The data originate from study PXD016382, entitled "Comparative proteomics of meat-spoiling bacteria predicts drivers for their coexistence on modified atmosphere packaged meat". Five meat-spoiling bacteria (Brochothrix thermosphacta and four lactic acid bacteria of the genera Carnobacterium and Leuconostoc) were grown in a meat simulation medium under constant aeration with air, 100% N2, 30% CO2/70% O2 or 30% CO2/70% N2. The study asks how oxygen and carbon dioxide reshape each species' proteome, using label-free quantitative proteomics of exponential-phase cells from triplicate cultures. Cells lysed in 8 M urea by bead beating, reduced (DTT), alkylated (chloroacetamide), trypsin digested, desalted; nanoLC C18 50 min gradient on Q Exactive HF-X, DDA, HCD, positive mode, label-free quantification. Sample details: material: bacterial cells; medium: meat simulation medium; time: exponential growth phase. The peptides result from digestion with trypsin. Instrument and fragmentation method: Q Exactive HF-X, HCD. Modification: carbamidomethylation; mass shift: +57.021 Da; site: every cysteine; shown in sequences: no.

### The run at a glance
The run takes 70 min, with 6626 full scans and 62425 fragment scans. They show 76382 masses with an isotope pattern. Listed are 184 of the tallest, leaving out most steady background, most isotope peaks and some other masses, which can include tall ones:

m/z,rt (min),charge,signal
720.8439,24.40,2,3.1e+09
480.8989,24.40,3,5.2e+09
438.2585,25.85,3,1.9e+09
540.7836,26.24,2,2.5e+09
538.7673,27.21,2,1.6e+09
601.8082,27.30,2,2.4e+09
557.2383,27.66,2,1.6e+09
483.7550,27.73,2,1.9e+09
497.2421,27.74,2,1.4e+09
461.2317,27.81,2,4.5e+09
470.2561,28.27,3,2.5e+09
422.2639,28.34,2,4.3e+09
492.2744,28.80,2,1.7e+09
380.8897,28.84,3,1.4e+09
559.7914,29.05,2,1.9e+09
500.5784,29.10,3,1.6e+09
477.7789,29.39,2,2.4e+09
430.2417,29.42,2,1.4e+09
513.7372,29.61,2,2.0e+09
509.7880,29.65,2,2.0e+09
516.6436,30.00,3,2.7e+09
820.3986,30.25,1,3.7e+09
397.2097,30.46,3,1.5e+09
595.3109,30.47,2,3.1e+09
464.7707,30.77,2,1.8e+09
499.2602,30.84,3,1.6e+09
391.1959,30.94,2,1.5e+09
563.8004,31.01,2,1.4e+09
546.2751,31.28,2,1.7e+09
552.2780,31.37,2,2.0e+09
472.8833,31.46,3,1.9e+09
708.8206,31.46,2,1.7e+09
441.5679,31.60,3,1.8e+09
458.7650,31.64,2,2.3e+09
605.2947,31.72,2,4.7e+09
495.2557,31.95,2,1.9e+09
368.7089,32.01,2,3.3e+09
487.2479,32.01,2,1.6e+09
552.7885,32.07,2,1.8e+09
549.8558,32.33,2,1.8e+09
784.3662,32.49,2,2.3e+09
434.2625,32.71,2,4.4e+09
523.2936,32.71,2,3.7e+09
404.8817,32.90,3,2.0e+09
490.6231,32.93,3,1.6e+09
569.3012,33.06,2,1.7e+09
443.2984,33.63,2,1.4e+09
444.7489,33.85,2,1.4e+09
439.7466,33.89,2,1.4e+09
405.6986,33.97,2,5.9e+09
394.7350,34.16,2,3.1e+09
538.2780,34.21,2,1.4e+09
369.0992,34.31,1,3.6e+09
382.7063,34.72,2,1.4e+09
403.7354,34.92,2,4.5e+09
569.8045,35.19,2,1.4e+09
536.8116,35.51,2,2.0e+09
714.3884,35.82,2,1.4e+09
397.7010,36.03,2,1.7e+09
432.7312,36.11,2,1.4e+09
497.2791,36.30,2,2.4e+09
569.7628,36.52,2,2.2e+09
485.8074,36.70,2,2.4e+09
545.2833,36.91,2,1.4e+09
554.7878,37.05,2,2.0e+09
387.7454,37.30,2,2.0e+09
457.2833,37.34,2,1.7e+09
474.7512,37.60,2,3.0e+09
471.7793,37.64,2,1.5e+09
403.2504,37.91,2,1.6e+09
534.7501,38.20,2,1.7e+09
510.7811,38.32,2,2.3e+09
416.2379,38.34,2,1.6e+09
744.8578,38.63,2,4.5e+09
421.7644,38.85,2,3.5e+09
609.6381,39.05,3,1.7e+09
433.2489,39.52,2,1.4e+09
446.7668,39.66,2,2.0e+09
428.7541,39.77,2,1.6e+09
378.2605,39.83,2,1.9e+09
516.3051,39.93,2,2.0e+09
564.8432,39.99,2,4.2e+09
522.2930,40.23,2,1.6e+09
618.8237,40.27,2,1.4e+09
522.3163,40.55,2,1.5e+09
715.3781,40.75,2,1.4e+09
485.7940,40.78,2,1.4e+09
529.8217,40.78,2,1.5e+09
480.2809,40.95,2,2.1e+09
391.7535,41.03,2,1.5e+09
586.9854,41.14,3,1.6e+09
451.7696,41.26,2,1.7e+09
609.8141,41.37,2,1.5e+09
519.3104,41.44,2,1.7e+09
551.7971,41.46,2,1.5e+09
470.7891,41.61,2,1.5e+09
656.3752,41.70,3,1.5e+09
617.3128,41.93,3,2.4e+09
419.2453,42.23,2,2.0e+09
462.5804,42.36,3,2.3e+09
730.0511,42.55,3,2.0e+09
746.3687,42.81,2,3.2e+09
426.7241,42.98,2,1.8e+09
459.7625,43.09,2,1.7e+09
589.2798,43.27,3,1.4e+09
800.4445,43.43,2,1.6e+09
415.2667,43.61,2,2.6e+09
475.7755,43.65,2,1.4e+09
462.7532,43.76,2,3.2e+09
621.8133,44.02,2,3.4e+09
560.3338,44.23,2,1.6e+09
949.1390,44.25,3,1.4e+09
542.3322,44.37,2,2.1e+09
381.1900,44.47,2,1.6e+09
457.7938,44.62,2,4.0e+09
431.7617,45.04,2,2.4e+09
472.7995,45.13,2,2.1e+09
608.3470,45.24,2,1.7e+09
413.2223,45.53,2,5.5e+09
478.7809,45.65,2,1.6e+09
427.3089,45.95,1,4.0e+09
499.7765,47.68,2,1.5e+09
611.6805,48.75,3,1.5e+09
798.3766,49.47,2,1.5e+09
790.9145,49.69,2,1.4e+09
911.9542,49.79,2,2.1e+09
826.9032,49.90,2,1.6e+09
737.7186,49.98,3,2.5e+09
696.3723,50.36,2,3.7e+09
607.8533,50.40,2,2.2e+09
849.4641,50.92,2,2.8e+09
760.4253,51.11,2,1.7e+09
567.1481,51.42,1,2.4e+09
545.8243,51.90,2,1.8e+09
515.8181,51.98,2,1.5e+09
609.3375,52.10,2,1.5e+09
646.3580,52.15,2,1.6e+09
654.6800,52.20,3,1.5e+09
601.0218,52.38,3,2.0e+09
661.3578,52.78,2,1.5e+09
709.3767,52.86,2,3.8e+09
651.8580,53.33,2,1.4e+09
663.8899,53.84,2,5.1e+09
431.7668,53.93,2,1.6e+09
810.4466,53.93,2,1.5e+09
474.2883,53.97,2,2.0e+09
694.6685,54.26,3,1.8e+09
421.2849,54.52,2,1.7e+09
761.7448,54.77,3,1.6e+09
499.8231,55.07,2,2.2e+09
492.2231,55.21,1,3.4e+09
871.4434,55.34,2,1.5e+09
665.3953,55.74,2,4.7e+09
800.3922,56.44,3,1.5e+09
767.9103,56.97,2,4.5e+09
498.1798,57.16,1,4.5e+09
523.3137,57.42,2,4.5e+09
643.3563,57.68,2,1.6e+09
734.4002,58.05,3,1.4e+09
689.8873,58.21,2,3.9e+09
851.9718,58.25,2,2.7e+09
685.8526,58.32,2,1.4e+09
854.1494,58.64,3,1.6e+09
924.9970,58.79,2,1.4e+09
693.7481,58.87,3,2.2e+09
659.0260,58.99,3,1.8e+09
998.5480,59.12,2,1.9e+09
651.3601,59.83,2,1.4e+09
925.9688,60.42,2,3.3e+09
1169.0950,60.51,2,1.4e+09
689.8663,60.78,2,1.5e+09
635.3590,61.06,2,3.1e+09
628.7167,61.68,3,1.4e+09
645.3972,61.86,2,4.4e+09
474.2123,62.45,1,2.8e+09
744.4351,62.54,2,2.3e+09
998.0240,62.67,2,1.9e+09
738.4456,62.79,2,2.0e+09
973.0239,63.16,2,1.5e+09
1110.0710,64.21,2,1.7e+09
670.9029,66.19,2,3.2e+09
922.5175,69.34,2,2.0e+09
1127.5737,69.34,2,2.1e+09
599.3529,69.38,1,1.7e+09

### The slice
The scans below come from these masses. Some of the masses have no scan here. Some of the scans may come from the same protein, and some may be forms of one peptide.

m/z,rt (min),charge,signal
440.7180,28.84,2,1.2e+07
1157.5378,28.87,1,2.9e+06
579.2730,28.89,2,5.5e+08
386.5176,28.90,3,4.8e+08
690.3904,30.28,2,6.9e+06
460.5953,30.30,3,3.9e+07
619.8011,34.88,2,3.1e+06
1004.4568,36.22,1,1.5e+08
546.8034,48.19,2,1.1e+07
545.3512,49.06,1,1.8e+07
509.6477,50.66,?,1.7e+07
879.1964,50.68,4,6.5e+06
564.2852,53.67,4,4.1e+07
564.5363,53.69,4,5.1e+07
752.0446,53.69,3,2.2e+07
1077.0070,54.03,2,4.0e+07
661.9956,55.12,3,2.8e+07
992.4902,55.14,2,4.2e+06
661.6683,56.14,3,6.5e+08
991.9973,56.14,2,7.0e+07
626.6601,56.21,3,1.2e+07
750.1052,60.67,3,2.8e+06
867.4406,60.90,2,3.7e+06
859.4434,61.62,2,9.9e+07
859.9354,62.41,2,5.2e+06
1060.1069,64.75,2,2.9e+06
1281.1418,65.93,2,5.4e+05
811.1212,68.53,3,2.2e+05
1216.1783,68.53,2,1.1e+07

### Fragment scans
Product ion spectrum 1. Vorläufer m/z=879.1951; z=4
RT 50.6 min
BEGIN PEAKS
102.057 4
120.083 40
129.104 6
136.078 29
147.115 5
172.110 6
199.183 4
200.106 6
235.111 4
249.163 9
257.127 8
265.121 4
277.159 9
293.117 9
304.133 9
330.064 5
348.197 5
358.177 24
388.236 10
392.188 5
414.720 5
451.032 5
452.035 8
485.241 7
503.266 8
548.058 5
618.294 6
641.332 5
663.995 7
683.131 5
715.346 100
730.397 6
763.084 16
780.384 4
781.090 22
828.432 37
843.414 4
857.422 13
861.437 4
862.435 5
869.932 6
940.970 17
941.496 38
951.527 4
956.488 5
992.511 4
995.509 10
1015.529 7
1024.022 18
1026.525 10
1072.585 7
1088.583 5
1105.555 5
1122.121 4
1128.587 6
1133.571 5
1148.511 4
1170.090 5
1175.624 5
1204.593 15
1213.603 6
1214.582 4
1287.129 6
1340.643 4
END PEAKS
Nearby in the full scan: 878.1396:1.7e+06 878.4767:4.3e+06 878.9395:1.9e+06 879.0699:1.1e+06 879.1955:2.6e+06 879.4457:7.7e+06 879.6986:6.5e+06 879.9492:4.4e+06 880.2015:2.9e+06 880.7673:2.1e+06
Putative peptide: IYATTDKAQGALKNEANAEGYESFIIPDDVGGR (0.90)
Peak identities: immonium E at 102.057, immonium F at 120.083, immonium Y at 136.078, int AQ-CO at 172.110, int AQ at 200.106, int YA at 235.111, a(2)+ at 249.163, int AQG at 257.127, int YE-CO at 265.121, b(2)+ at 277.159, int YE at 293.117, b(3)+ at 348.197, y(7)++ at 358.177, y(4)+ at 388.236, y(8)++ at 414.720, y(5)+ at 503.266, y(6)+ at 618.294, y(7)+ at 715.346, b(22)+++ at 780.384, y(8)+ at 828.432, b(9)+ at 992.511, b(19)++ at 995.509, b(20)++ at 1024.022, y(10)+ at 1088.583, b(21)++ at 1105.555, y(11)+ at 1175.624, b(23)-H2O++ at 1204.593, b(23)++ at 1213.603, b(24)++ at 1287.129

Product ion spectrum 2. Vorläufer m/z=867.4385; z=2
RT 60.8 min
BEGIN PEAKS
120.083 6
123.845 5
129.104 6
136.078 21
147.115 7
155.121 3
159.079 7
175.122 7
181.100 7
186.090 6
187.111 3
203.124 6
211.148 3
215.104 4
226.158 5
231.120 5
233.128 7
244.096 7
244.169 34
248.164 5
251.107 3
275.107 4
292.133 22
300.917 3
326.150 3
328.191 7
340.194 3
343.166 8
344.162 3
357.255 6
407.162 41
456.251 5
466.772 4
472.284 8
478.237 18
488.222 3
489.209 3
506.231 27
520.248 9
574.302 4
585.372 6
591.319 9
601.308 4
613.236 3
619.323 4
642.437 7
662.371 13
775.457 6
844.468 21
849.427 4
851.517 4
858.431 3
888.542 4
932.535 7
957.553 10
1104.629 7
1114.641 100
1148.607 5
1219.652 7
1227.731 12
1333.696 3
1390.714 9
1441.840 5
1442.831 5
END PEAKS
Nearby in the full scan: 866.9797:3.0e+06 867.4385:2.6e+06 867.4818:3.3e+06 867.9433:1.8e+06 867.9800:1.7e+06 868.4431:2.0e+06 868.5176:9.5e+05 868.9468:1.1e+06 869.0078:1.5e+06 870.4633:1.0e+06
Putative peptide: GTGQGNDFLGW(+15.99)IDLPK (0.75); or something unlisted (0.25)
Peak identities: immonium F at 120.083, y(1)-H2O+ at 129.104, y(1)+ at 147.115, b(2)+ at 159.079, y(2)-H2O+ at 226.158, y(2)+ at 244.169, b(4)-H2O+ at 326.150, b(4)+ at 344.162, y(3)+ at 357.255, y(4)+ at 472.284, int GW(+15.99)ID at 488.222, y(5)+ at 585.372, b(7)-NH3+ at 613.236, y(7)+ at 844.468, prec-H2O++ at 858.431, y(8)+ at 957.553, y(9)+ at 1104.629, y(10)+ at 1219.652, y(11)+ at 1333.696, y(12)+ at 1390.714

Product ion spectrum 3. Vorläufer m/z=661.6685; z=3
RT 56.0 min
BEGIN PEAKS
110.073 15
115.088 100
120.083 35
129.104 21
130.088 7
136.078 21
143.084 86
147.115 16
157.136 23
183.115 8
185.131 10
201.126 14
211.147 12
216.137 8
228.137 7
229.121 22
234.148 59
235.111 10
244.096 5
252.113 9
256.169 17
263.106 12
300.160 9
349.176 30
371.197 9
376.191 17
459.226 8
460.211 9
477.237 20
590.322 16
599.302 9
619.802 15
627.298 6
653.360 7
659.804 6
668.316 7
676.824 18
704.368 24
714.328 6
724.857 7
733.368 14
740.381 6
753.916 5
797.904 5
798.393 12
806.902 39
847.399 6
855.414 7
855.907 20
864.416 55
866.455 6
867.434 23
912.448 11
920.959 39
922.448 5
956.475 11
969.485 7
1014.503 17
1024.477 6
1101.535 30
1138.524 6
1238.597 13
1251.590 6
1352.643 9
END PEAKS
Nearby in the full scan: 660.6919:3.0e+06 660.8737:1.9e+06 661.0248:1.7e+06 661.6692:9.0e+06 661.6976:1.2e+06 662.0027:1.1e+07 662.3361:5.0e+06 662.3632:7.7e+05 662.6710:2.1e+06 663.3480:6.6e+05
Putative peptide: AALDFLNHSFYNLQDSK (0.99)
Peak identities: immonium H at 110.073, a(2)+ at 115.088, immonium F at 120.083, y(1)-H2O+ at 129.104, y(1)-NH3+ at 130.088, immonium Y at 136.078, b(2)+ at 143.084, y(1)+ at 147.115, int AL-CO at 157.136, int AL at 185.131, int LD-CO at 201.126, y(2)-H2O+ at 216.137, int LN at 228.137, int LD at 229.121, y(2)+ at 234.148, int SF at 235.111, int QD at 244.096, int NH at 252.113, b(3)+ at 256.169, int DF at 263.106, int ALD at 300.160, y(3)+ at 349.176, b(4)+ at 371.197, int LDF at 376.191, y(4)-H2O+ at 459.226, y(4)-NH3+ at 460.211, y(4)+ at 477.237, y(5)+ at 590.322, y(10)++ at 619.802, y(11)-NH3++ at 668.316, y(11)++ at 676.824, y(6)+ at 704.368, y(12)-NH3++ at 724.857, y(12)++ at 733.368, y(13)-H2O++ at 797.904, y(13)-NH3++ at 798.393, y(13)++ at 806.902, y(14)-H2O++ at 855.414, y(14)-NH3++ at 855.907, y(14)++ at 864.416, y(7)+ at 867.434, y(15)-NH3++ at 912.448, y(15)++ at 920.959, y(16)++ at 956.475, b(9)+ at 969.485, y(8)+ at 1014.503, y(9)+ at 1101.535, y(10)+ at 1238.597, y(11)+ at 1352.643

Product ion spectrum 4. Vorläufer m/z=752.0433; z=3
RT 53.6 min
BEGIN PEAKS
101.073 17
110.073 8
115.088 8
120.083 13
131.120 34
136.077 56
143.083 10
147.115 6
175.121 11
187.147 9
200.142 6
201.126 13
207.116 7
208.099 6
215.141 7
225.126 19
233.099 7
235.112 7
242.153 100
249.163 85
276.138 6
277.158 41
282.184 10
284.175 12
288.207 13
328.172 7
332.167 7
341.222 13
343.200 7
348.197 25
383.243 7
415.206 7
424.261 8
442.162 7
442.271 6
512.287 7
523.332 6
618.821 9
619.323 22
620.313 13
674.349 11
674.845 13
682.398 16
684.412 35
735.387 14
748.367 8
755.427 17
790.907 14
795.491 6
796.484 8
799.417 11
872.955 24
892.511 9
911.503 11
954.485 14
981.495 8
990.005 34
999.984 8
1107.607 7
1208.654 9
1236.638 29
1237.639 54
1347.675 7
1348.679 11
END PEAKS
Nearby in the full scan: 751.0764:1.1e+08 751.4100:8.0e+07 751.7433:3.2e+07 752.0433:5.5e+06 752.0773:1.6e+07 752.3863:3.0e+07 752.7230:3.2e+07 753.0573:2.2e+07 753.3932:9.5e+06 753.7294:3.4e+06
Against scan 3, this peptide measures about 271.12 Da heavier. Shared peaks include that scan's b(2)+. Shifted by that mass, divided by the ion's charge: that scan's y(4)+ to 748.367 (y(6)+ here), y(14)++ to 999.984 (y(16)++ here).
Putative peptide: AALDFLNHSFYNLQDSKDR (0.60); or something unlisted (0.40)
Peak identities: immonium H at 110.073, a(2)+ at 115.088, immonium F at 120.083, immonium Y at 136.077, b(2)+ at 143.083, y(1)+ at 175.121, y(6)+ at 748.367, y(16)++ at 999.984

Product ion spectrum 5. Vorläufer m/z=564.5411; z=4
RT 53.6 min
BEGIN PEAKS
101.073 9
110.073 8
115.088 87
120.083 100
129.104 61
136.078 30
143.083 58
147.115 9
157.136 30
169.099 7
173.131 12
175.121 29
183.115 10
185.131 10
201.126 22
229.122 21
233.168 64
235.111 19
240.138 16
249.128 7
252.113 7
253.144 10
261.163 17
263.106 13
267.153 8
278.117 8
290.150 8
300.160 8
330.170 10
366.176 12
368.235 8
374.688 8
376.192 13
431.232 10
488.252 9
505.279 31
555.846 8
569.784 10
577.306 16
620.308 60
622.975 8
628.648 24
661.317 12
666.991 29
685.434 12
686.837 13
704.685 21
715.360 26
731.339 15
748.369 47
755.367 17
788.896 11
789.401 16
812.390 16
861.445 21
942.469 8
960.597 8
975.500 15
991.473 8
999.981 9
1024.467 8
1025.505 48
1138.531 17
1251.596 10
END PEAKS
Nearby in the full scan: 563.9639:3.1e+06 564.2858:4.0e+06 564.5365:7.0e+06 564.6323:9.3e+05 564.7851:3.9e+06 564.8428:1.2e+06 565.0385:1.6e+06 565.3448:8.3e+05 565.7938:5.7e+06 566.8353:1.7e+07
Putative peptide: AALDFLNHSFYNLQDSKDR at M+1 (0.90)
Peak identities: immonium Q at 101.073, immonium H at 110.073, a(2)+ at 115.088, immonium F at 120.083, immonium Y at 136.078, b(2)+ at 143.083, int AL-CO at 157.136, y(4)+++ at 169.099, y(1)+ at 175.121, int AL at 185.131, int LD-CO at 201.126, int LD at 229.122, int FL-CO at 233.168, int SF at 235.111, int NH at 252.113, y(4)++ at 253.144, int FL at 261.163, int DF at 263.106, int YN at 278.117, y(2)+ at 290.150, int ALD at 300.160, y(6)-NH3++ at 366.176, y(6)++ at 374.688, int LDF at 376.192, y(7)++ at 431.232, y(8)++ at 488.252, y(4)+ at 505.279, y(9)++ at 569.784, y(5)+ at 620.308, y(15)+++ at 628.648, y(16)+++ at 666.991, y(11)++ at 686.837, y(17)+++ at 704.685, y(6)-NH3+ at 731.339, y(6)+ at 748.369, y(12)++ at 755.367, y(13)++ at 812.390, y(15)++ at 942.469, y(8)+ at 975.500, y(16)-NH3++ at 991.473, y(16)++ at 999.981

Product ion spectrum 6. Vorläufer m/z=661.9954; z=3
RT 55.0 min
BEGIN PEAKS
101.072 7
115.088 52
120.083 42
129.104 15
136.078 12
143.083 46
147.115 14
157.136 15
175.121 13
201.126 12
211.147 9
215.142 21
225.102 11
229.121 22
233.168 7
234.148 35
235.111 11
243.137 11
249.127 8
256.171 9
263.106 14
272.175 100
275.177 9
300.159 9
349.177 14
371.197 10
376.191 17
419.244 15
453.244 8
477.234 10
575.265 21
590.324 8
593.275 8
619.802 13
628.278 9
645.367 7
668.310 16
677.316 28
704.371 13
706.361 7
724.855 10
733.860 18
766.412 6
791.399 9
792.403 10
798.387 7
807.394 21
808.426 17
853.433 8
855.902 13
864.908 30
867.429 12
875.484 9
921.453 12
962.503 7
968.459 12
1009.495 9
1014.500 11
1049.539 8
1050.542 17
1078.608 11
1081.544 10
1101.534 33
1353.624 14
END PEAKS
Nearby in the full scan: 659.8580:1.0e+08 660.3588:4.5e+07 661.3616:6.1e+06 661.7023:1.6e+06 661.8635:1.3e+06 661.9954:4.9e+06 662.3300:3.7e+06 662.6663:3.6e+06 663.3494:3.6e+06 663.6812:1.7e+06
Against scan 3, this peptide measures about 0.98 Da heavier. The peaks in common include scan 3's y(3)+, y(4)+, y(5)+, y(6)+, y(7)+, y(8)+, y(9)+ and y(10)++. Moved by the same mass, divided by the ion's charge: scan 3's y(11)+ to 1353.624, y(11)++ to 677.316, y(12)++ to 733.860, y(13)++ to 807.394, y(14)++ to 864.908.
Putative peptide: AALDFLN(+0.98)HSFYNLQDSK (0.99)
Peak identities: immonium Q at 101.072, a(2)+ at 115.088, immonium F at 120.083, y(1)-H2O+ at 129.104, immonium Y at 136.078, b(2)+ at 143.083, y(1)+ at 147.115, int LD-CO at 201.126, int HS at 225.102, int LD at 229.121, y(2)+ at 234.148, int SF at 235.111, b(3)+ at 256.171, int DF at 263.106, int ALD at 300.159, y(3)+ at 349.177, b(4)+ at 371.197, int LDF at 376.191, y(4)+ at 477.234, y(5)+ at 590.324, y(10)++ at 619.802, y(11)-H2O++ at 668.310, y(11)++ at 677.316, y(6)+ at 704.371, y(12)-H2O++ at 724.855, y(12)++ at 733.860, y(13)-H2O++ at 798.387, y(13)++ at 807.394, y(14)-H2O++ at 855.902, y(14)++ at 864.908, y(7)+ at 867.429, y(15)++ at 921.453, y(8)+ at 1014.500, y(9)+ at 1101.534, y(11)+ at 1353.624

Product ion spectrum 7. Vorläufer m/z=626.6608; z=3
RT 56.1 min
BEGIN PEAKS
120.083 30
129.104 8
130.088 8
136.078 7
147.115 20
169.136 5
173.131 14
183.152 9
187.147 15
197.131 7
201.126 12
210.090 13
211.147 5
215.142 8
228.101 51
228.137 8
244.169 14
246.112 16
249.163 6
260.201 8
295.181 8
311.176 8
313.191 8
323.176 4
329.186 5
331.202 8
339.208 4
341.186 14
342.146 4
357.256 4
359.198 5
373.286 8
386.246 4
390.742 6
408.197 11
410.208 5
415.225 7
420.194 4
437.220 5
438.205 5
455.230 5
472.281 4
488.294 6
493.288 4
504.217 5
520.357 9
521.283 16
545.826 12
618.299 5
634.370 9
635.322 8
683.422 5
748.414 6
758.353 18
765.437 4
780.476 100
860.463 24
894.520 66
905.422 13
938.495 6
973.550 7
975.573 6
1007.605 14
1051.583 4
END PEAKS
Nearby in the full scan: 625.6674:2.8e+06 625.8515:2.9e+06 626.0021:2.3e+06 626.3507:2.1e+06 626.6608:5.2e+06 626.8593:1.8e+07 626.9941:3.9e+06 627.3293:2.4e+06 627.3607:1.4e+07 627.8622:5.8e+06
Putative peptide: KGTGQGNDFLGW(+31.99)IDLPK (0.40); or something unlisted (0.60)
Peak identities: immonium F at 120.083, y(1)-H2O+ at 129.104, y(1)-NH3+ at 130.088, y(1)+ at 147.115, y(2)+ at 244.169, y(3)+ at 357.256, b(5)-NH3+ at 455.230, y(4)+ at 472.281, b(8)+ at 758.353, y(7)+ at 860.463, b(9)+ at 905.422, y(8)+ at 973.550

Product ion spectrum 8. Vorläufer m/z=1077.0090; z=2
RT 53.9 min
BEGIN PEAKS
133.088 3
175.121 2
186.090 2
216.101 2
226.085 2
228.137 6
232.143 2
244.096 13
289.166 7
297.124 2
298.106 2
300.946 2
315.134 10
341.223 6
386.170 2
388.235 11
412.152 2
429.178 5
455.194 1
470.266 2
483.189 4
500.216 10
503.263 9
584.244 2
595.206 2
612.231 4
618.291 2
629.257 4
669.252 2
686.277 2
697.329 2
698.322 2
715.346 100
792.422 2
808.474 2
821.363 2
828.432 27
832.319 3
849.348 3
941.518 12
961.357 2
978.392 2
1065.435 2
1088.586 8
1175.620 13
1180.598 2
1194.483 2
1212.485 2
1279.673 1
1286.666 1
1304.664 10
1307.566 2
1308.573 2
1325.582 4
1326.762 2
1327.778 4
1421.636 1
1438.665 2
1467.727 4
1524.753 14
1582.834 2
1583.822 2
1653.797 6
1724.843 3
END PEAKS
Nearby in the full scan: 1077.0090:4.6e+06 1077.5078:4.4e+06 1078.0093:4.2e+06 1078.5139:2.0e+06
Compared with scan 1, this peptide measures about 1360.75 Da lighter. Recurring here: that scan's y(4)+, y(5)+, y(6)+, y(7)+, y(8)+, y(10)+ and y(11)+.
Putative peptide: NEANAEGYESFIIPDDVGGR (0.99)
Peak identities: y(1)+ at 175.121, int AN at 186.090, a(2)+ at 216.101, b(2)-H2O+ at 226.085, y(2)+ at 232.143, b(2)+ at 244.096, y(3)+ at 289.166, b(3)-H2O+ at 297.124, b(3)-NH3+ at 298.106, b(3)+ at 315.134, int EANA at 386.170, y(4)+ at 388.235, b(4)-NH3+ at 412.152, b(4)+ at 429.178, b(5)-NH3+ at 483.189, b(5)+ at 500.216, y(5)+ at 503.263, b(6)-NH3+ at 612.231, y(6)+ at 618.291, b(6)+ at 629.257, b(7)-NH3+ at 669.252, b(7)+ at 686.277, y(7)-H2O+ at 697.329, y(7)-NH3+ at 698.322, y(7)+ at 715.346, y(8)+ at 828.432, b(8)-NH3+ at 832.319, b(8)+ at 849.348, y(9)+ at 941.518, b(9)-NH3+ at 961.357, b(9)+ at 978.392, b(10)+ at 1065.435, y(10)+ at 1088.586, y(11)+ at 1175.620, b(11)-H2O+ at 1194.483, b(11)+ at 1212.485, y(12)+ at 1304.664, b(12)-H2O+ at 1307.566, b(12)-H2O+ isotope at 1308.573, b(12)+ at 1325.582, b(13)-NH3+ at 1421.636, b(13)+ at 1438.665, y(13)+ at 1467.727, y(14)+ at 1524.753, y(15)+ at 1653.797, y(16)+ at 1724.843

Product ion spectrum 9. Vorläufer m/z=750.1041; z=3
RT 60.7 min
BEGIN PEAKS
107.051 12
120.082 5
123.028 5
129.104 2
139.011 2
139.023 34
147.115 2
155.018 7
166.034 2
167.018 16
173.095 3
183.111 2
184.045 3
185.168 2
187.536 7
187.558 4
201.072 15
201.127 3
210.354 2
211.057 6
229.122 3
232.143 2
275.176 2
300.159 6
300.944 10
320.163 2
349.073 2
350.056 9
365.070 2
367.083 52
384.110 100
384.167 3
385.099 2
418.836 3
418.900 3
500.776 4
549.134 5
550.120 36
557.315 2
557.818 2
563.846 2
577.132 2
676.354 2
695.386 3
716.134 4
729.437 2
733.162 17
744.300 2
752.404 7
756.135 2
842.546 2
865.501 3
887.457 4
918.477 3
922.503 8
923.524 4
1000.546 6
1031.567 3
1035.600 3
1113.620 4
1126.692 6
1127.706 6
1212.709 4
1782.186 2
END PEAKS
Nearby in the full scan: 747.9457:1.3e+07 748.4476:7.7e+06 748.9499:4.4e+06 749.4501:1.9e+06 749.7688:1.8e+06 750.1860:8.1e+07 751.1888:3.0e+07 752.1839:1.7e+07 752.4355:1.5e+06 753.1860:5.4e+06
Putative peptide: KIQSDSEVLIVIGIGGSYLGAK at M+1 (0.90)
Peak identities: y(1)-H2O+ at 129.104, y(1)+ at 147.115, y(2)-NH3+ at 201.127, y(3)+ at 275.176, b(9)++ at 500.776, b(10)++ at 557.315, b(10)++ isotope at 557.818, y(7)+ at 695.386, y(8)+ at 752.404, y(9)+ at 865.501, b(8)+ at 887.457, y(10)+ at 922.503, b(9)+ at 1000.546, y(11)+ at 1035.600, b(10)+ at 1113.620, b(11)+ at 1212.709

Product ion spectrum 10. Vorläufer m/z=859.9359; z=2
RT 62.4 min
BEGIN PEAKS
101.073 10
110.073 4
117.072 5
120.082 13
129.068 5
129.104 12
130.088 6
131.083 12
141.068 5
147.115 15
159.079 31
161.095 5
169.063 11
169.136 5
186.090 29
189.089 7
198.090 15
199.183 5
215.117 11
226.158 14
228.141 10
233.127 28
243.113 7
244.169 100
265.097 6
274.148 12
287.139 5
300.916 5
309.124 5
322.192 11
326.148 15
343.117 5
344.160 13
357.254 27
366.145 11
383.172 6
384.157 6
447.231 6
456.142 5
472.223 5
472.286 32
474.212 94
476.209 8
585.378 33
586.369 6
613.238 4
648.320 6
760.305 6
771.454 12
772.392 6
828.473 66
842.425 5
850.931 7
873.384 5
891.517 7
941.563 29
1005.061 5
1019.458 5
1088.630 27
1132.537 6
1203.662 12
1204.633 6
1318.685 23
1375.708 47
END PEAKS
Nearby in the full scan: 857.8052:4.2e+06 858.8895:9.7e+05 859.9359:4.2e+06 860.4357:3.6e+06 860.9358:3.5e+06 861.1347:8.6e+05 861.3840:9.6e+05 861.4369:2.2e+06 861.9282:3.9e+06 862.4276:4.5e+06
Putative peptide: GTGQGN(+0.98)DFLGWIDLPK (0.98)
Peak identities: immonium Q at 101.073, immonium F at 120.082, y(1)-H2O+ at 129.104, y(1)-NH3+ at 130.088, a(2)+ at 131.083, b(2)-H2O+ at 141.068, y(1)+ at 147.115, b(2)+ at 159.079, int GQ at 186.090, b(3)-H2O+ at 198.090, y(2)-H2O+ at 226.158, int GQG at 243.113, y(2)+ at 244.169, int TGQ at 287.139, b(4)-H2O+ at 326.148, b(4)+ at 344.160, y(3)+ at 357.254, b(5)-H2O+ at 383.172, b(5)-NH3+ at 384.157, int GWID at 472.223, y(4)+ at 472.286, b(7)-H2O+ at 613.238, b(8)-H2O+ at 760.305, y(6)+ at 771.454, y(14)-NH3++ at 772.392, y(7)+ at 828.473, prec-H2O++ at 850.931, b(9)-H2O+ at 873.384, y(8)+ at 941.563, y(9)+ at 1088.630, y(10)+ at 1203.662, y(11)+ at 1318.685, y(12)+ at 1375.708

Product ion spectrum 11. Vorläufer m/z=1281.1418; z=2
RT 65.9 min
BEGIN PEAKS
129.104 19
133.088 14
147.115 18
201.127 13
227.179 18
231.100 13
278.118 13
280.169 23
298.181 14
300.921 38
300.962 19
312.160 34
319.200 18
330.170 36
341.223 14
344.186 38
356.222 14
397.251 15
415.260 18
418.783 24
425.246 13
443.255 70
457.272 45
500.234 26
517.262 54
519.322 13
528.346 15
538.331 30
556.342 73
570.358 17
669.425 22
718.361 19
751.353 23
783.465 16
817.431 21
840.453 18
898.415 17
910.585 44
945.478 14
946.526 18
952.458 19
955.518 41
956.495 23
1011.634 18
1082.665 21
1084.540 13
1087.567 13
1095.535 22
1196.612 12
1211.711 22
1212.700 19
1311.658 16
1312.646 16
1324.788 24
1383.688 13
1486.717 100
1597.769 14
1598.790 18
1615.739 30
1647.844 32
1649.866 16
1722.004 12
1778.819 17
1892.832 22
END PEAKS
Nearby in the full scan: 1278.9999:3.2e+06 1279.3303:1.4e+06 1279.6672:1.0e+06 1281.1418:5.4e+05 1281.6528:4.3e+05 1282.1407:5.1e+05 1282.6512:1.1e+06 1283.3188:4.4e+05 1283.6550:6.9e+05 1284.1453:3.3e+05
Putative peptide: VTELLINYEPSLQYFSEW(+15.99)WK (0.20); or VTELLINYEPSLQYFSEWW(+15.99)K (0.20); or something unlisted (0.60)
Too few site-determining ions to place the modification firmly.
Peak identities for the leading candidate: y(1)-H2O+ at 129.104, y(1)+ at 147.115, b(2)+ at 201.127, int PSL-H2O at 280.169, int PSL at 298.181, b(3)-H2O+ at 312.160, b(3)+ at 330.170, int LIN at 341.223, int TEL at 344.186, int ELL at 356.222, a(4)+ at 415.260, b(4)-H2O+ at 425.246, b(4)+ at 443.255, int TELL at 457.272, y(3)-H2O+ at 517.262, a(5)+ at 528.346, b(5)-H2O+ at 538.331, b(5)+ at 556.342, b(6)+ at 669.425, y(5)+ at 751.353, b(7)+ at 783.465, y(6)+ at 898.415, b(8)+ at 946.526, y(11)+ at 1486.717, y(12)-H2O+ at 1597.769, y(12)+ at 1615.739, y(13)+ at 1778.819, y(14)+ at 1892.832

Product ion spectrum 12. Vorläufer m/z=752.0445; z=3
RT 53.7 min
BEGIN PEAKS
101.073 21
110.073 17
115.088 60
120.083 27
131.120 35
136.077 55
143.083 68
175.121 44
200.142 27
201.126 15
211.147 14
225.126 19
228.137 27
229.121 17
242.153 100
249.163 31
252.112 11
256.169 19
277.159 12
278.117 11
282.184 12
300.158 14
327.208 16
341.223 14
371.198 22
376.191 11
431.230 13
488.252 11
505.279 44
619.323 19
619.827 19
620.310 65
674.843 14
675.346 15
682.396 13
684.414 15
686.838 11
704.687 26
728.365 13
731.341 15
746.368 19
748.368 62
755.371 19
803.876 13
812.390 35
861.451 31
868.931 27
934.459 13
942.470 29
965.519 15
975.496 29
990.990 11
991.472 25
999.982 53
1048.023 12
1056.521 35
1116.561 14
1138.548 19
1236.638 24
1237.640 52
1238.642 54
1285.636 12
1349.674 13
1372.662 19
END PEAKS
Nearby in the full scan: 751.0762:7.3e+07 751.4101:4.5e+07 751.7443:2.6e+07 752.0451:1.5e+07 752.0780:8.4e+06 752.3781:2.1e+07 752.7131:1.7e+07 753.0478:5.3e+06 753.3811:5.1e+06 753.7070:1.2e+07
Relative to scan 3, the neutral mass is about 271.13 Da heavier. Recurring here: scan 3's b(2)+, b(3)+ and b(4)+. Shifted by that mass: that scan's y(2)+ to 505.279 (y(4)+ here), y(3)+ to 620.310 (y(5)+ here), y(4)+ to 748.368 (y(6)+ here), y(5)+ to 861.451 (y(7)+ here), y(6)+ to 975.496 (y(8)+ here).
Putative peptide: AALDFLNHSFYNLQDSKDR (0.99)
Peak identities: immonium Q at 101.073, immonium H at 110.073, a(2)+ at 115.088, immonium F at 120.083, immonium Y at 136.077, b(2)+ at 143.083, y(1)+ at 175.121, int LN-CO at 200.142, int LD-CO at 201.126, int LN at 228.137, int LD at 229.121, int LQ at 242.153, int NH at 252.112, b(3)+ at 256.169, int YN at 278.117, int ALD at 300.158, b(4)+ at 371.198, int LDF at 376.191, y(7)++ at 431.230, y(8)++ at 488.252, y(4)+ at 505.279, y(5)+ at 620.310, y(11)++ at 686.838, y(17)+++ at 704.687, b(7)-NH3+ at 728.365, y(6)-NH3+ at 731.341, prec-NH3+++ at 746.368, y(6)+ at 748.368, y(12)++ at 755.371, y(13)-NH3++ at 803.876, y(13)++ at 812.390, y(7)+ at 861.451, y(14)++ at 868.931, y(15)++ at 942.470, y(8)+ at 975.496, y(16)-NH3++ at 991.472, y(16)++ at 999.982, y(17)++ at 1056.521, b(10)+ at 1116.561, y(10)+ at 1285.636, y(11)+ at 1372.662

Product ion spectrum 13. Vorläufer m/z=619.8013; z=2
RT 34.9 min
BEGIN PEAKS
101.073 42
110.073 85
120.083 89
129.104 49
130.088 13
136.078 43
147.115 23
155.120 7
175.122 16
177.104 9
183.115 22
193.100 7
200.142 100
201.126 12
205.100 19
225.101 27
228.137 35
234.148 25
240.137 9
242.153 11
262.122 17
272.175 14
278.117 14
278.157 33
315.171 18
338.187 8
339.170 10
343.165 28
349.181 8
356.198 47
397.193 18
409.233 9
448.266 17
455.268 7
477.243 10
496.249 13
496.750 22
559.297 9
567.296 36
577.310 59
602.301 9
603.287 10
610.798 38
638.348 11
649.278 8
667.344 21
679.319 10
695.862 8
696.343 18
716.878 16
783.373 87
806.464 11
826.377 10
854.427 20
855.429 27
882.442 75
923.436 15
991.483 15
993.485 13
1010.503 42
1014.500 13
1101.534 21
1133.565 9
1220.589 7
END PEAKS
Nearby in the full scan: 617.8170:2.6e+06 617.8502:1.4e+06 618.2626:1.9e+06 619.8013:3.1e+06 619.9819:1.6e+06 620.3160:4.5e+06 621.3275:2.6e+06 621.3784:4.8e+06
Relative to scan 3, the neutral mass is about 744.40 Da lighter. Recurring here: scan 3's y(1)+, y(2)+, y(8)+ and y(9)+.
Putative peptide: HSFYNLQDSK (0.80); or something unlisted (0.20)
Peak identities: immonium Q at 101.073, immonium H at 110.073, immonium F at 120.083, y(1)-H2O+ at 129.104, y(1)-NH3+ at 130.088, immonium Y at 136.078, y(1)+ at 147.115, b(2)+ at 225.101, y(2)+ at 234.148, int NLQ at 356.198, prec-H2O++ at 610.798, b(5)+ at 649.278, y(8)+ at 1014.500, y(9)+ at 1101.534

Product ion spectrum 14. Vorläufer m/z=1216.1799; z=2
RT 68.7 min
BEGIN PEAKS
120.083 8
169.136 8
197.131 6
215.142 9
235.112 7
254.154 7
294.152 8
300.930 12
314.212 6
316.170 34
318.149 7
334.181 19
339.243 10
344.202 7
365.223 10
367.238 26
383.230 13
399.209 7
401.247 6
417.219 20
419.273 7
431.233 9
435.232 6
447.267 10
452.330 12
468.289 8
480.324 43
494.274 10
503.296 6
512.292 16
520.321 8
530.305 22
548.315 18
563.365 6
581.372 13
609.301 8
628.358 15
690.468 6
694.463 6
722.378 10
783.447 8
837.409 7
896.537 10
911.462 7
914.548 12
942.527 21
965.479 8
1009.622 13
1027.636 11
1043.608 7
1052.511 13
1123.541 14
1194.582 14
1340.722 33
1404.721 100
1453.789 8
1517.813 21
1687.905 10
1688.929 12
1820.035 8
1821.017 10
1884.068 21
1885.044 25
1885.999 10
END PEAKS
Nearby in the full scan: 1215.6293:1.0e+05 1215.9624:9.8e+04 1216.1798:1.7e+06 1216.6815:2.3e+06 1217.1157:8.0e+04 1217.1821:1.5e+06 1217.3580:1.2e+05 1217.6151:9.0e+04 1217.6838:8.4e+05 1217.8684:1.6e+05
Putative peptide: FSVLTPVGLLPIAASGADIDSLM(+15.99)K (0.99)
Peak identities: immonium F at 120.083, int PV-CO at 169.136, int PV at 197.131, int LT at 215.142, b(2)+ at 235.112, int PVG at 254.154, y(2)+ at 294.152, int VLT at 314.212, b(3)-H2O+ at 316.170, b(3)+ at 334.181, int PVGL at 367.238, int SVLT at 401.247, a(4)+ at 419.273, b(4)+ at 447.267, int PVGLL at 480.324, y(4)+ at 494.274, a(5)+ at 520.321, b(5)-H2O+ at 530.305, b(5)+ at 548.315, y(5)+ at 609.301, y(6)+ at 722.378, b(8)-H2O+ at 783.447, y(7)+ at 837.409, b(9)-H2O+ at 896.537, b(9)+ at 914.548, y(19)++ at 942.527, y(9)+ at 965.479, b(10)-H2O+ at 1009.622, b(10)+ at 1027.636, y(10)+ at 1052.511, y(11)+ at 1123.541, y(12)+ at 1194.582, y(14)-CH4SO+ at 1340.722, y(14)+ at 1404.721, y(15)+ at 1517.813, y(17)+ at 1687.905, y(19)-CH4SO+ at 1820.035, y(19)+ at 1884.068

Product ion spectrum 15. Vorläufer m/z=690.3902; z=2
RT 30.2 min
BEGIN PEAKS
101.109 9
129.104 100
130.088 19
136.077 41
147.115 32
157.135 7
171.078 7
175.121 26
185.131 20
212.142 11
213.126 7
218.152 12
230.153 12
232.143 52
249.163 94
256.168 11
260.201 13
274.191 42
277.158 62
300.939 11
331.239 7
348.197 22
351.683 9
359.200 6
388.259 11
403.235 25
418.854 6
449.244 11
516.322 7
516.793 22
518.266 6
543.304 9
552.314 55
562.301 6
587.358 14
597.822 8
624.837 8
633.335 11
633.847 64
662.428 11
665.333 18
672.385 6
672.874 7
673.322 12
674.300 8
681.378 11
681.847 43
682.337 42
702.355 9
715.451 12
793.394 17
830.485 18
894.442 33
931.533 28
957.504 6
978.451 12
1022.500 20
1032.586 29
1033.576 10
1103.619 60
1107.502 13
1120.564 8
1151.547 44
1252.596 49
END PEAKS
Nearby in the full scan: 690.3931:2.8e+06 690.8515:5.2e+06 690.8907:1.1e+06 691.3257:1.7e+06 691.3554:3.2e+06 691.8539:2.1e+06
Putative peptide: IYATTDKAQGALK (0.99)
Peak identities: immonium K at 101.109, y(1)-H2O+ at 129.104, y(1)-NH3+ at 130.088, immonium Y at 136.077, y(1)+ at 147.115, int AL-CO at 157.135, int AL at 185.131, a(2)+ at 249.163, y(2)+ at 260.201, b(2)+ at 277.158, y(3)+ at 331.239, b(3)+ at 348.197, y(4)+ at 388.259, b(4)+ at 449.244, y(5)+ at 516.322, y(10)++ at 516.793, y(11)-H2O++ at 543.304, y(11)++ at 552.314, y(6)+ at 587.358, y(12)-H2O++ at 624.837, y(12)++ at 633.847, prec-H2O++ at 681.378, y(7)+ at 715.451, y(8)+ at 830.485, y(9)+ at 931.533, y(10)+ at 1032.586, y(11)+ at 1103.619
Probable second peptide in the scan: KTEQTQFDEVR/2 at m/z 690.85, with y(1)+ at 175.121, b(2)+ at 230.153, y(2)+ at 274.191, b(3)+ at 359.200, y(3)+ at 403.235, y(4)+ at 518.266, y(5)+ at 665.333, y(6)+ at 793.394, y(7)+ at 894.442, y(8)+ at 1022.500, y(9)+ at 1151.547, y(10)+ at 1252.596

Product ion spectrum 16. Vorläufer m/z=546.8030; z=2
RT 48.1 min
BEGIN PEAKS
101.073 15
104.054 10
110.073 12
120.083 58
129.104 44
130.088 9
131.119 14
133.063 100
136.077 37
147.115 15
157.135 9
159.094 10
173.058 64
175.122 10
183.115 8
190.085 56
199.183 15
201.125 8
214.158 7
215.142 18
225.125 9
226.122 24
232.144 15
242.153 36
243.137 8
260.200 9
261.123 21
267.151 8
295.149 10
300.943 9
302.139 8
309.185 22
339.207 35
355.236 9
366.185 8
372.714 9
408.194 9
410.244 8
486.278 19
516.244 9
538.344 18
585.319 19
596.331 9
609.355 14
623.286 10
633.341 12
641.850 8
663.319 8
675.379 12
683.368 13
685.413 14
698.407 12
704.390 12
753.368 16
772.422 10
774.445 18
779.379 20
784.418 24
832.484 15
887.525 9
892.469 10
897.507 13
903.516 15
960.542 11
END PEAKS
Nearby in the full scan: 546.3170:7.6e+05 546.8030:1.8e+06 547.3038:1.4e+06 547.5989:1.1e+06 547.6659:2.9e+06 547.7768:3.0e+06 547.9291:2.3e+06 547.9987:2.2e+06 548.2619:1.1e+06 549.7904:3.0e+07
Putative peptide: KAPQIFFAGN (0.99)
Peak identities: immonium Q at 101.073, immonium F at 120.083, y(1)+ at 133.063, y(2)-NH3+ at 173.058, b(2)-NH3+ at 183.115, y(2)+ at 190.085, y(3)+ at 261.123, int PQI at 339.207, int FFA at 366.185, y(4)+ at 408.194, int APQI at 410.244, int PQIF at 486.278, b(5)+ at 538.344, b(6)+ at 685.413, int PQIFFA at 704.390, y(7)-NH3+ at 779.379, b(7)+ at 832.484, b(8)+ at 903.516, b(9)+ at 960.542

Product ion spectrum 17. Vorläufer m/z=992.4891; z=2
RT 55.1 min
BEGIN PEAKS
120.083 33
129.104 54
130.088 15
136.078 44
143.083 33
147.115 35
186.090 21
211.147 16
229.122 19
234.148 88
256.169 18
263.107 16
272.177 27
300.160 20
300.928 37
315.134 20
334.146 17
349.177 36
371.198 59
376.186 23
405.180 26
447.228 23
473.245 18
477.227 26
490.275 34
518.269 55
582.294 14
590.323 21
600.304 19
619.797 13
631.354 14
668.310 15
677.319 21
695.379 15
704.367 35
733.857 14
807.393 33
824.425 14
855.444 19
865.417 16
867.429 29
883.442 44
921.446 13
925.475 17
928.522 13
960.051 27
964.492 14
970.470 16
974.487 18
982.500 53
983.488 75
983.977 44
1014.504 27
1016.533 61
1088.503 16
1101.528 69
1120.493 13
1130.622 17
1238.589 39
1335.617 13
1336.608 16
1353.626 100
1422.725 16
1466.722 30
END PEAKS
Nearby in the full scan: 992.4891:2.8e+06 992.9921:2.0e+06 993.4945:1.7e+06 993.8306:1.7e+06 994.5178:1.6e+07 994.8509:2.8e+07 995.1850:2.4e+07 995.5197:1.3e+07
Same neutral mass as scan 6, in a different charge state and at about the same time. The peaks in common include scan 6's y(8)+, y(9)+, y(10)++, y(11)+, y(11)++, y(12)++, y(13)++ and y(15)++.
Putative peptide: AALDFLN(+0.98)HSFYNLQDSK (0.99)
Peak identities: immonium F at 120.083, y(1)-H2O+ at 129.104, y(1)-NH3+ at 130.088, immonium Y at 136.078, b(2)+ at 143.083, y(1)+ at 147.115, int LD at 229.122, y(2)+ at 234.148, b(3)+ at 256.169, int DF at 263.107, int ALD at 300.160, y(3)+ at 349.177, b(4)+ at 371.198, int ALDF at 447.228, a(5)+ at 490.275, b(5)+ at 518.269, y(5)+ at 590.323, y(10)++ at 619.797, b(6)+ at 631.354, y(11)-H2O++ at 668.310, y(11)++ at 677.319, y(6)+ at 704.367, y(12)++ at 733.857, y(13)++ at 807.393, a(8)+ at 855.444, y(7)+ at 867.429, b(8)+ at 883.442, y(15)++ at 921.446, b(9)+ at 970.470, prec-H2O++ at 983.488, prec-NH3++ at 983.977, y(8)+ at 1014.504, y(9)+ at 1101.528, y(10)+ at 1238.589, y(11)-H2O+ at 1335.617, y(11)-NH3+ at 1336.608, y(11)+ at 1353.626, y(12)+ at 1466.722

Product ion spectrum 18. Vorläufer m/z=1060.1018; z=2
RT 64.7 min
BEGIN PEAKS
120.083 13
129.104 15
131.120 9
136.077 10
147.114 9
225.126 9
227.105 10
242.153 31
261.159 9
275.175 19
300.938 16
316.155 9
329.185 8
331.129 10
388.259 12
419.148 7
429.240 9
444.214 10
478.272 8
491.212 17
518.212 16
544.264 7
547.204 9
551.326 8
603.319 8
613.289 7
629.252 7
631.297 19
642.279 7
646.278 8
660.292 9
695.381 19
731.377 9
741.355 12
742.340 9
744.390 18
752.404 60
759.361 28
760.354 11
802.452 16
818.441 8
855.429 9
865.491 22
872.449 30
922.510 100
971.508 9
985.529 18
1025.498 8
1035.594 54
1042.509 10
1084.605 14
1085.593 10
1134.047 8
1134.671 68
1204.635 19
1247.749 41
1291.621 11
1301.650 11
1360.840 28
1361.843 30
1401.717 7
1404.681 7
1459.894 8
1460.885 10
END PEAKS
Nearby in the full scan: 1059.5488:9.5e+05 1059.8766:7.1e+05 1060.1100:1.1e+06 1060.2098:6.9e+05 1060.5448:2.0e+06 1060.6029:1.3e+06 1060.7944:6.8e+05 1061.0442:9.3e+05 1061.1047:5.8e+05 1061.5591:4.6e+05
Putative peptide: IQSDSEVLIVIGIGGSYLGAK (0.99)
Peak identities: y(1)-H2O+ at 129.104, immonium Y at 136.077, y(1)+ at 147.114, b(2)-NH3+ at 225.126, b(2)+ at 242.153, y(3)+ at 275.175, int SEV at 316.155, b(3)+ at 329.185, int QSD at 331.129, y(4)+ at 388.259, int SDSE at 419.148, int SEVL at 429.240, b(4)+ at 444.214, y(5)+ at 551.326, b(6)-H2O+ at 642.279, b(6)+ at 660.292, y(7)+ at 695.381, b(7)-H2O+ at 741.355, b(7)-NH3+ at 742.340, y(8)+ at 752.404, b(7)+ at 759.361, b(8)-NH3+ at 855.429, y(9)+ at 865.491, b(8)+ at 872.449, y(10)+ at 922.510, b(9)+ at 985.529, y(11)+ at 1035.594, b(10)+ at 1084.605, y(12)+ at 1134.671, y(13)+ at 1247.749, y(14)+ at 1360.840, y(14)+ isotope at 1361.843, y(15)+ at 1459.894, y(15)+ isotope at 1460.885

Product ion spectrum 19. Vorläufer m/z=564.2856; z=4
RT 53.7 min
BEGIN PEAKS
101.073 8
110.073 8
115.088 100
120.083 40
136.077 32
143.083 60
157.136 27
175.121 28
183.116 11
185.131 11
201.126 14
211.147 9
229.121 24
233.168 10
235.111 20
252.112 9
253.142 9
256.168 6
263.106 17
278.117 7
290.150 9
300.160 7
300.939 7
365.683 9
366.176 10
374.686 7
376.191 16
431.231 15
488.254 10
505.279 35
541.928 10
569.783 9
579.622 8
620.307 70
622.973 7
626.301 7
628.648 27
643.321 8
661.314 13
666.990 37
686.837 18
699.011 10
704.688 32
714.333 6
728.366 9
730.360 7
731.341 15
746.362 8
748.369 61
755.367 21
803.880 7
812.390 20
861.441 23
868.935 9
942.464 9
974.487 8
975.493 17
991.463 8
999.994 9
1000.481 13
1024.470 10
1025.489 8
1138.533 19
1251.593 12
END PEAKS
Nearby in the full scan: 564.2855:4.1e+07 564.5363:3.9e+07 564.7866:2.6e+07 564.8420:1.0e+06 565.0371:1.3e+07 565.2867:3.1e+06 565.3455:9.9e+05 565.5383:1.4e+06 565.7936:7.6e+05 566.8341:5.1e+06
Same neutral mass as scan 12, in a different charge state and at about the same time. Recurring here: scan 12's y(8)+, y(8)++, y(11)++, y(12)++, y(13)++, y(14)++, y(15)++ and y(17)+++.
Putative peptide: AALDFLNHSFYNLQDSKDR (0.99)
Peak identities: immonium Q at 101.073, immonium H at 110.073, a(2)+ at 115.088, immonium F at 120.083, immonium Y at 136.077, b(2)+ at 143.083, int AL-CO at 157.136, y(1)+ at 175.121, int AL at 185.131, int LD-CO at 201.126, int LD at 229.121, int SF at 235.111, int NH at 252.112, y(4)++ at 253.142, b(3)+ at 256.168, int DF at 263.106, int YN at 278.117, y(2)+ at 290.150, int ALD at 300.160, y(6)-H2O++ at 365.683, y(6)-NH3++ at 366.176, y(6)++ at 374.686, int LDF at 376.191, y(7)++ at 431.231, y(8)++ at 488.254, y(4)+ at 505.279, y(13)+++ at 541.928, y(9)++ at 569.783, y(14)+++ at 579.622, y(5)+ at 620.307, y(15)+++ at 628.648, y(10)++ at 643.321, y(16)+++ at 666.990, y(11)++ at 686.837, y(17)+++ at 704.688, y(18)+++ at 728.366, y(6)-H2O+ at 730.360, y(6)-NH3+ at 731.341, y(12)-H2O++ at 746.362, y(6)+ at 748.369, y(12)++ at 755.367, y(13)-NH3++ at 803.880, y(13)++ at 812.390, y(14)++ at 868.935, y(15)++ at 942.464, b(17)-NH3++ at 974.487, y(8)+ at 975.493, y(16)-NH3++ at 991.463

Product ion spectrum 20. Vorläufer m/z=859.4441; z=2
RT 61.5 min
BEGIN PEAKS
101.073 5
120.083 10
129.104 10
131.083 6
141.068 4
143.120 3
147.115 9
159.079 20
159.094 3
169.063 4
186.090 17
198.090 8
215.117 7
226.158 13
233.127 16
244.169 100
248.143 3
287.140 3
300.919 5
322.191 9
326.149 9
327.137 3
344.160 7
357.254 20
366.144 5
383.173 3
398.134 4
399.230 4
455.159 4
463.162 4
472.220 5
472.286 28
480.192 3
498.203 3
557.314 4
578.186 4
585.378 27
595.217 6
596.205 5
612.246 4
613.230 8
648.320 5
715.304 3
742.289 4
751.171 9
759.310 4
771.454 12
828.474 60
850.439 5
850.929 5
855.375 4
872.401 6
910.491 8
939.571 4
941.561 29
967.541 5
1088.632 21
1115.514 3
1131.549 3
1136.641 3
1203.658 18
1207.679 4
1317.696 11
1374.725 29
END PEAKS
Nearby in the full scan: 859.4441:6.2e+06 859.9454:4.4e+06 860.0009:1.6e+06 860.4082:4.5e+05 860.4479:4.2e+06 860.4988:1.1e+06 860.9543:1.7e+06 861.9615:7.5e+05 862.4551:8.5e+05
Relative to scan 10, this peptide measures about 0.98 Da lighter. Recurring here: scan 10's y(2)+, y(3)+, y(4)+, y(6)+, y(7)+, y(8)+, y(9)+ and y(10)+. Moved by the same mass: that scan's y(11)+ to 1317.696, y(12)+ to 1374.725.
Putative peptide: GTGQGNDFLGWIDLPK (0.99)
Peak identities: immonium Q at 101.073, immonium F at 120.083, y(1)-H2O+ at 129.104, a(2)+ at 131.083, b(2)-H2O+ at 141.068, y(1)+ at 147.115, b(2)+ at 159.079, immonium W at 159.094, int GQ at 186.090, b(3)-H2O+ at 198.090, y(2)-H2O+ at 226.158, y(2)+ at 244.169, int TGQ at 287.140, b(4)-H2O+ at 326.149, b(4)-NH3+ at 327.137, b(4)+ at 344.160, y(3)+ at 357.254, b(5)-H2O+ at 383.173, y(4)+ at 472.286, b(6)-NH3+ at 498.203, b(7)-H2O+ at 612.246, b(7)-NH3+ at 613.230, b(8)-H2O+ at 759.310, y(6)+ at 771.454, y(7)+ at 828.474, prec-H2O++ at 850.439, prec-NH3++ at 850.929, b(9)-H2O+ at 872.401, y(8)+ at 941.561, y(9)+ at 1088.632, b(11)-H2O+ at 1115.514, y(10)+ at 1203.658, y(11)+ at 1317.696, y(12)+ at 1374.725

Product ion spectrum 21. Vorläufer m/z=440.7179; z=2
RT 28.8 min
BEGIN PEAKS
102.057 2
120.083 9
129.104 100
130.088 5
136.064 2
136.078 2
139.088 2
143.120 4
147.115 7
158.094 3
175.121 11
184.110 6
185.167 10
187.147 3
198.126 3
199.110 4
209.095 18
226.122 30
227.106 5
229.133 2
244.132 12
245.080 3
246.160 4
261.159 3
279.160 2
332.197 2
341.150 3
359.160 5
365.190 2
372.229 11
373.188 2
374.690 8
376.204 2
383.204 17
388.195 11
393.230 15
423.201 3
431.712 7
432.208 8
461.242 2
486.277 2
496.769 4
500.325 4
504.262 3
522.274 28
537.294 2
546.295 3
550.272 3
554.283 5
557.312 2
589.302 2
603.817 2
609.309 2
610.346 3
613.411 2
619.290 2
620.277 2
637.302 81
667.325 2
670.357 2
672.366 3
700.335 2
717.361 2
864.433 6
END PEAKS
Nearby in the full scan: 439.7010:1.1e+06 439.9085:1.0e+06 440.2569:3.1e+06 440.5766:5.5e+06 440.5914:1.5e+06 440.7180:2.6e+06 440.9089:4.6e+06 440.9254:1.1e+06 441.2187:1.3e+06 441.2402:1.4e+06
Putative peptide: DKDEFAR (0.99)
Peak identities: immonium E at 102.057, immonium F at 120.083, y(1)-NH3+ at 158.094, y(1)+ at 175.121, b(2)-H2O+ at 226.122, b(2)-NH3+ at 227.106, y(2)-NH3+ at 229.133, b(2)+ at 244.132, int DE at 245.080, y(2)+ at 246.160, b(3)-H2O+ at 341.150, b(3)+ at 359.160, y(6)-NH3++ at 374.690, y(3)-NH3+ at 376.204, y(6)++ at 383.204, y(3)+ at 393.230, prec-H2O++ at 431.712, prec-NH3++ at 432.208, y(4)-H2O+ at 504.262, y(4)+ at 522.274, y(5)-H2O+ at 619.290, y(5)-NH3+ at 620.277, y(5)+ at 637.302

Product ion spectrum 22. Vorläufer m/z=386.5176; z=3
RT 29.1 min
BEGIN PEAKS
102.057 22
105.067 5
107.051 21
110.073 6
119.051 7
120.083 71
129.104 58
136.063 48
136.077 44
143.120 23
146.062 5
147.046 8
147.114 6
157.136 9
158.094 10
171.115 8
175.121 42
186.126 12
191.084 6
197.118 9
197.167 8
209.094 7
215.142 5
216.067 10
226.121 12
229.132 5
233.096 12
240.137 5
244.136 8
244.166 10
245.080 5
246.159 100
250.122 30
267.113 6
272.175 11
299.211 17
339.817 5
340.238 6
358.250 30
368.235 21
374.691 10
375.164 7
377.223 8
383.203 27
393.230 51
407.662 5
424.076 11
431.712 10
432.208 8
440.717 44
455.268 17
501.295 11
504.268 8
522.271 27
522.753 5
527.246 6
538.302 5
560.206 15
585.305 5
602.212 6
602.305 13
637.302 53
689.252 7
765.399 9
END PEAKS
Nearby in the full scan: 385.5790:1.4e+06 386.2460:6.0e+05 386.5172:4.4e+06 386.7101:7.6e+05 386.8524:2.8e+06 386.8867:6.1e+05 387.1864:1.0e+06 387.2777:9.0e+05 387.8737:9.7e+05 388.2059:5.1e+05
Relative to scan 21, the neutral mass is about 277.11 Da heavier. The peaks in common include that scan's y(1)+, y(2)+, y(3)+, y(4)+, y(5)+ and y(6)++.
Putative peptide: NYDKDEFAR (0.99)
Peak identities: immonium E at 102.057, immonium F at 120.083, immonium Y at 136.077, y(1)-NH3+ at 158.094, y(1)+ at 175.121, y(3)++ at 197.118, y(2)-NH3+ at 229.132, int DE at 245.080, y(2)+ at 246.159, a(2)+ at 250.122, y(6)-NH3++ at 374.691, y(6)++ at 383.203, y(3)+ at 393.230, y(7)-H2O++ at 431.712, y(7)-NH3++ at 432.208, y(7)++ at 440.717, y(4)-H2O+ at 504.268, y(4)+ at 522.271, y(5)+ at 637.302, y(6)+ at 765.399

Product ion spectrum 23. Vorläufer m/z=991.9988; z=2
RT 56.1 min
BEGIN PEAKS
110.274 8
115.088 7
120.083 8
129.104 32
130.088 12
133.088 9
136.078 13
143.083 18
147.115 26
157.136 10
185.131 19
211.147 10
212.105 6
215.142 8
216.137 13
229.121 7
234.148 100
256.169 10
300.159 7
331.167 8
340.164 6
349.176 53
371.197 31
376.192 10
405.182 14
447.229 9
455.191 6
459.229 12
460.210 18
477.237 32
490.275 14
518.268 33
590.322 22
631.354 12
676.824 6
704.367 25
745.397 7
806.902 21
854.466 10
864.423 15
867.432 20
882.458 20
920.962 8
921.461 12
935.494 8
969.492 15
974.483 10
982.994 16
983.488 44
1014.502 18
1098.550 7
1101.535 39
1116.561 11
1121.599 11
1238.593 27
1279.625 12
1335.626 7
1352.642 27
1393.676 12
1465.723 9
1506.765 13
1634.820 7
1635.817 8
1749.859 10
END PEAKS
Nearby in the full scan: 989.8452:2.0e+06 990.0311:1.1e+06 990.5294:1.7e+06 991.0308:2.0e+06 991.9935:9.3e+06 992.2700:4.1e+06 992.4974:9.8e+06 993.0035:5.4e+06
Same neutral mass as scan 3, in a different charge state and at about the same time. The peaks in common include scan 3's y(8)+, y(9)+, y(10)+, y(11)+, y(11)++, y(13)++, y(14)++ and y(15)++.
Putative peptide: AALDFLNHSFYNLQDSK (0.99)
Peak identities: a(2)+ at 115.088, immonium F at 120.083, y(1)-H2O+ at 129.104, y(1)-NH3+ at 130.088, immonium Y at 136.078, b(2)+ at 143.083, y(1)+ at 147.115, int AL-CO at 157.136, int AL at 185.131, y(2)-H2O+ at 216.137, int LD at 229.121, y(2)+ at 234.148, b(3)+ at 256.169, int ALD at 300.159, y(3)-H2O+ at 331.167, y(3)+ at 349.176, b(4)+ at 371.197, int LDF at 376.192, int ALDF at 447.229, y(4)-H2O+ at 459.229, y(4)-NH3+ at 460.210, y(4)+ at 477.237, a(5)+ at 490.275, b(5)+ at 518.268, y(5)+ at 590.322, b(6)+ at 631.354, y(11)++ at 676.824, y(6)+ at 704.367, b(7)+ at 745.397, y(13)++ at 806.902, a(8)+ at 854.466, y(14)++ at 864.423, y(7)+ at 867.432, b(8)+ at 882.458, y(15)++ at 920.962, y(15)++ isotope at 921.461, b(9)+ at 969.492, prec-H2O++ at 982.994, prec-NH3++ at 983.488, y(8)+ at 1014.502, b(10)-H2O+ at 1098.550, y(9)+ at 1101.535, b(10)+ at 1116.561, y(10)+ at 1238.593, b(11)+ at 1279.625, y(11)+ at 1352.642, b(12)+ at 1393.676, y(12)+ at 1465.723, b(13)+ at 1506.765, b(14)+ at 1634.820, b(14)+ isotope at 1635.817, b(15)+ at 1749.859

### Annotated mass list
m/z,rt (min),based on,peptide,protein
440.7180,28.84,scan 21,DKDEFAR,pgi
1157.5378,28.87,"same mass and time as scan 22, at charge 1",NYDKDEFAR,pgi
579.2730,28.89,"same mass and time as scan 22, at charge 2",NYDKDEFAR,pgi
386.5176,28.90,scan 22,NYDKDEFAR,pgi
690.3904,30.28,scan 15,IYATTDKAQGALK,pgi
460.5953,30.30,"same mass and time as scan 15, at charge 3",IYATTDKAQGALK,pgi
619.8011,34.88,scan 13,HSFYNLQDSK (uncertain),"pgi, if the peptide is right"
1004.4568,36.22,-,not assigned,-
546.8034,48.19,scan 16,KAPQIFFAGN,pgi
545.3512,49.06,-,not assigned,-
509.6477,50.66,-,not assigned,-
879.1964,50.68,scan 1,IYATTDKAQGALKNEANAEGYESFIIPDDVGGR,pgi
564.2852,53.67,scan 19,AALDFLNHSFYNLQDSKDR,pgi
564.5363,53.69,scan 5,AALDFLNHSFYNLQDSKDR at M+1,pgi
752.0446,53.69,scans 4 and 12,AALDFLNHSFYNLQDSKDR,pgi
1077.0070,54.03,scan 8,NEANAEGYESFIIPDDVGGR,pgi
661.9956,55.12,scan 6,AALDFLN(+0.98)HSFYNLQDSK,pgi
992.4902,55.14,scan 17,AALDFLN(+0.98)HSFYNLQDSK,pgi
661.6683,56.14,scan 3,AALDFLNHSFYNLQDSK,pgi
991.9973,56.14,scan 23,AALDFLNHSFYNLQDSK,pgi
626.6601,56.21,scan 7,KGTGQGNDFLGW(+31.99)IDLPK (only a guess),"pgi, if the peptide is right"
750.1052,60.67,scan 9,KIQSDSEVLIVIGIGGSYLGAK at M+1,pgi
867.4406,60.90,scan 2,GTGQGNDFLGW(+15.99)IDLPK (uncertain),"pgi, if the peptide is right"
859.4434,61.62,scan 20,GTGQGNDFLGWIDLPK,pgi
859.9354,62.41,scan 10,GTGQGN(+0.98)DFLGWIDLPK,pgi
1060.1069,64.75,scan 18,IQSDSEVLIVIGIGGSYLGAK,pgi
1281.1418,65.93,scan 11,VTELLINYEPSLQYFSEW(+15.99)WK (only a guess),"pgi, if the peptide is right"
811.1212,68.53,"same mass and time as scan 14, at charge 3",FSVLTPVGLLPIAASGADIDSLM(+15.99)K,pgi
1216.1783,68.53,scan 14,FSVLTPVGLLPIAASGADIDSLM(+15.99)K,pgi

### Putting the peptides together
- Scans 1, 3, 5, 6, 8, 9, 10, 12, 14, 15, 16, 17, 18, 19, 20, 21, 22 and 23: 12 peptides of Glucose-6-phosphate isomerase (pgi, A0AAW9K0W1). These scans cover residues 37-61, 68-118 and 175-231 of its 448 residues. Scans 2, 4, 7, 11 and 13 may belong here too.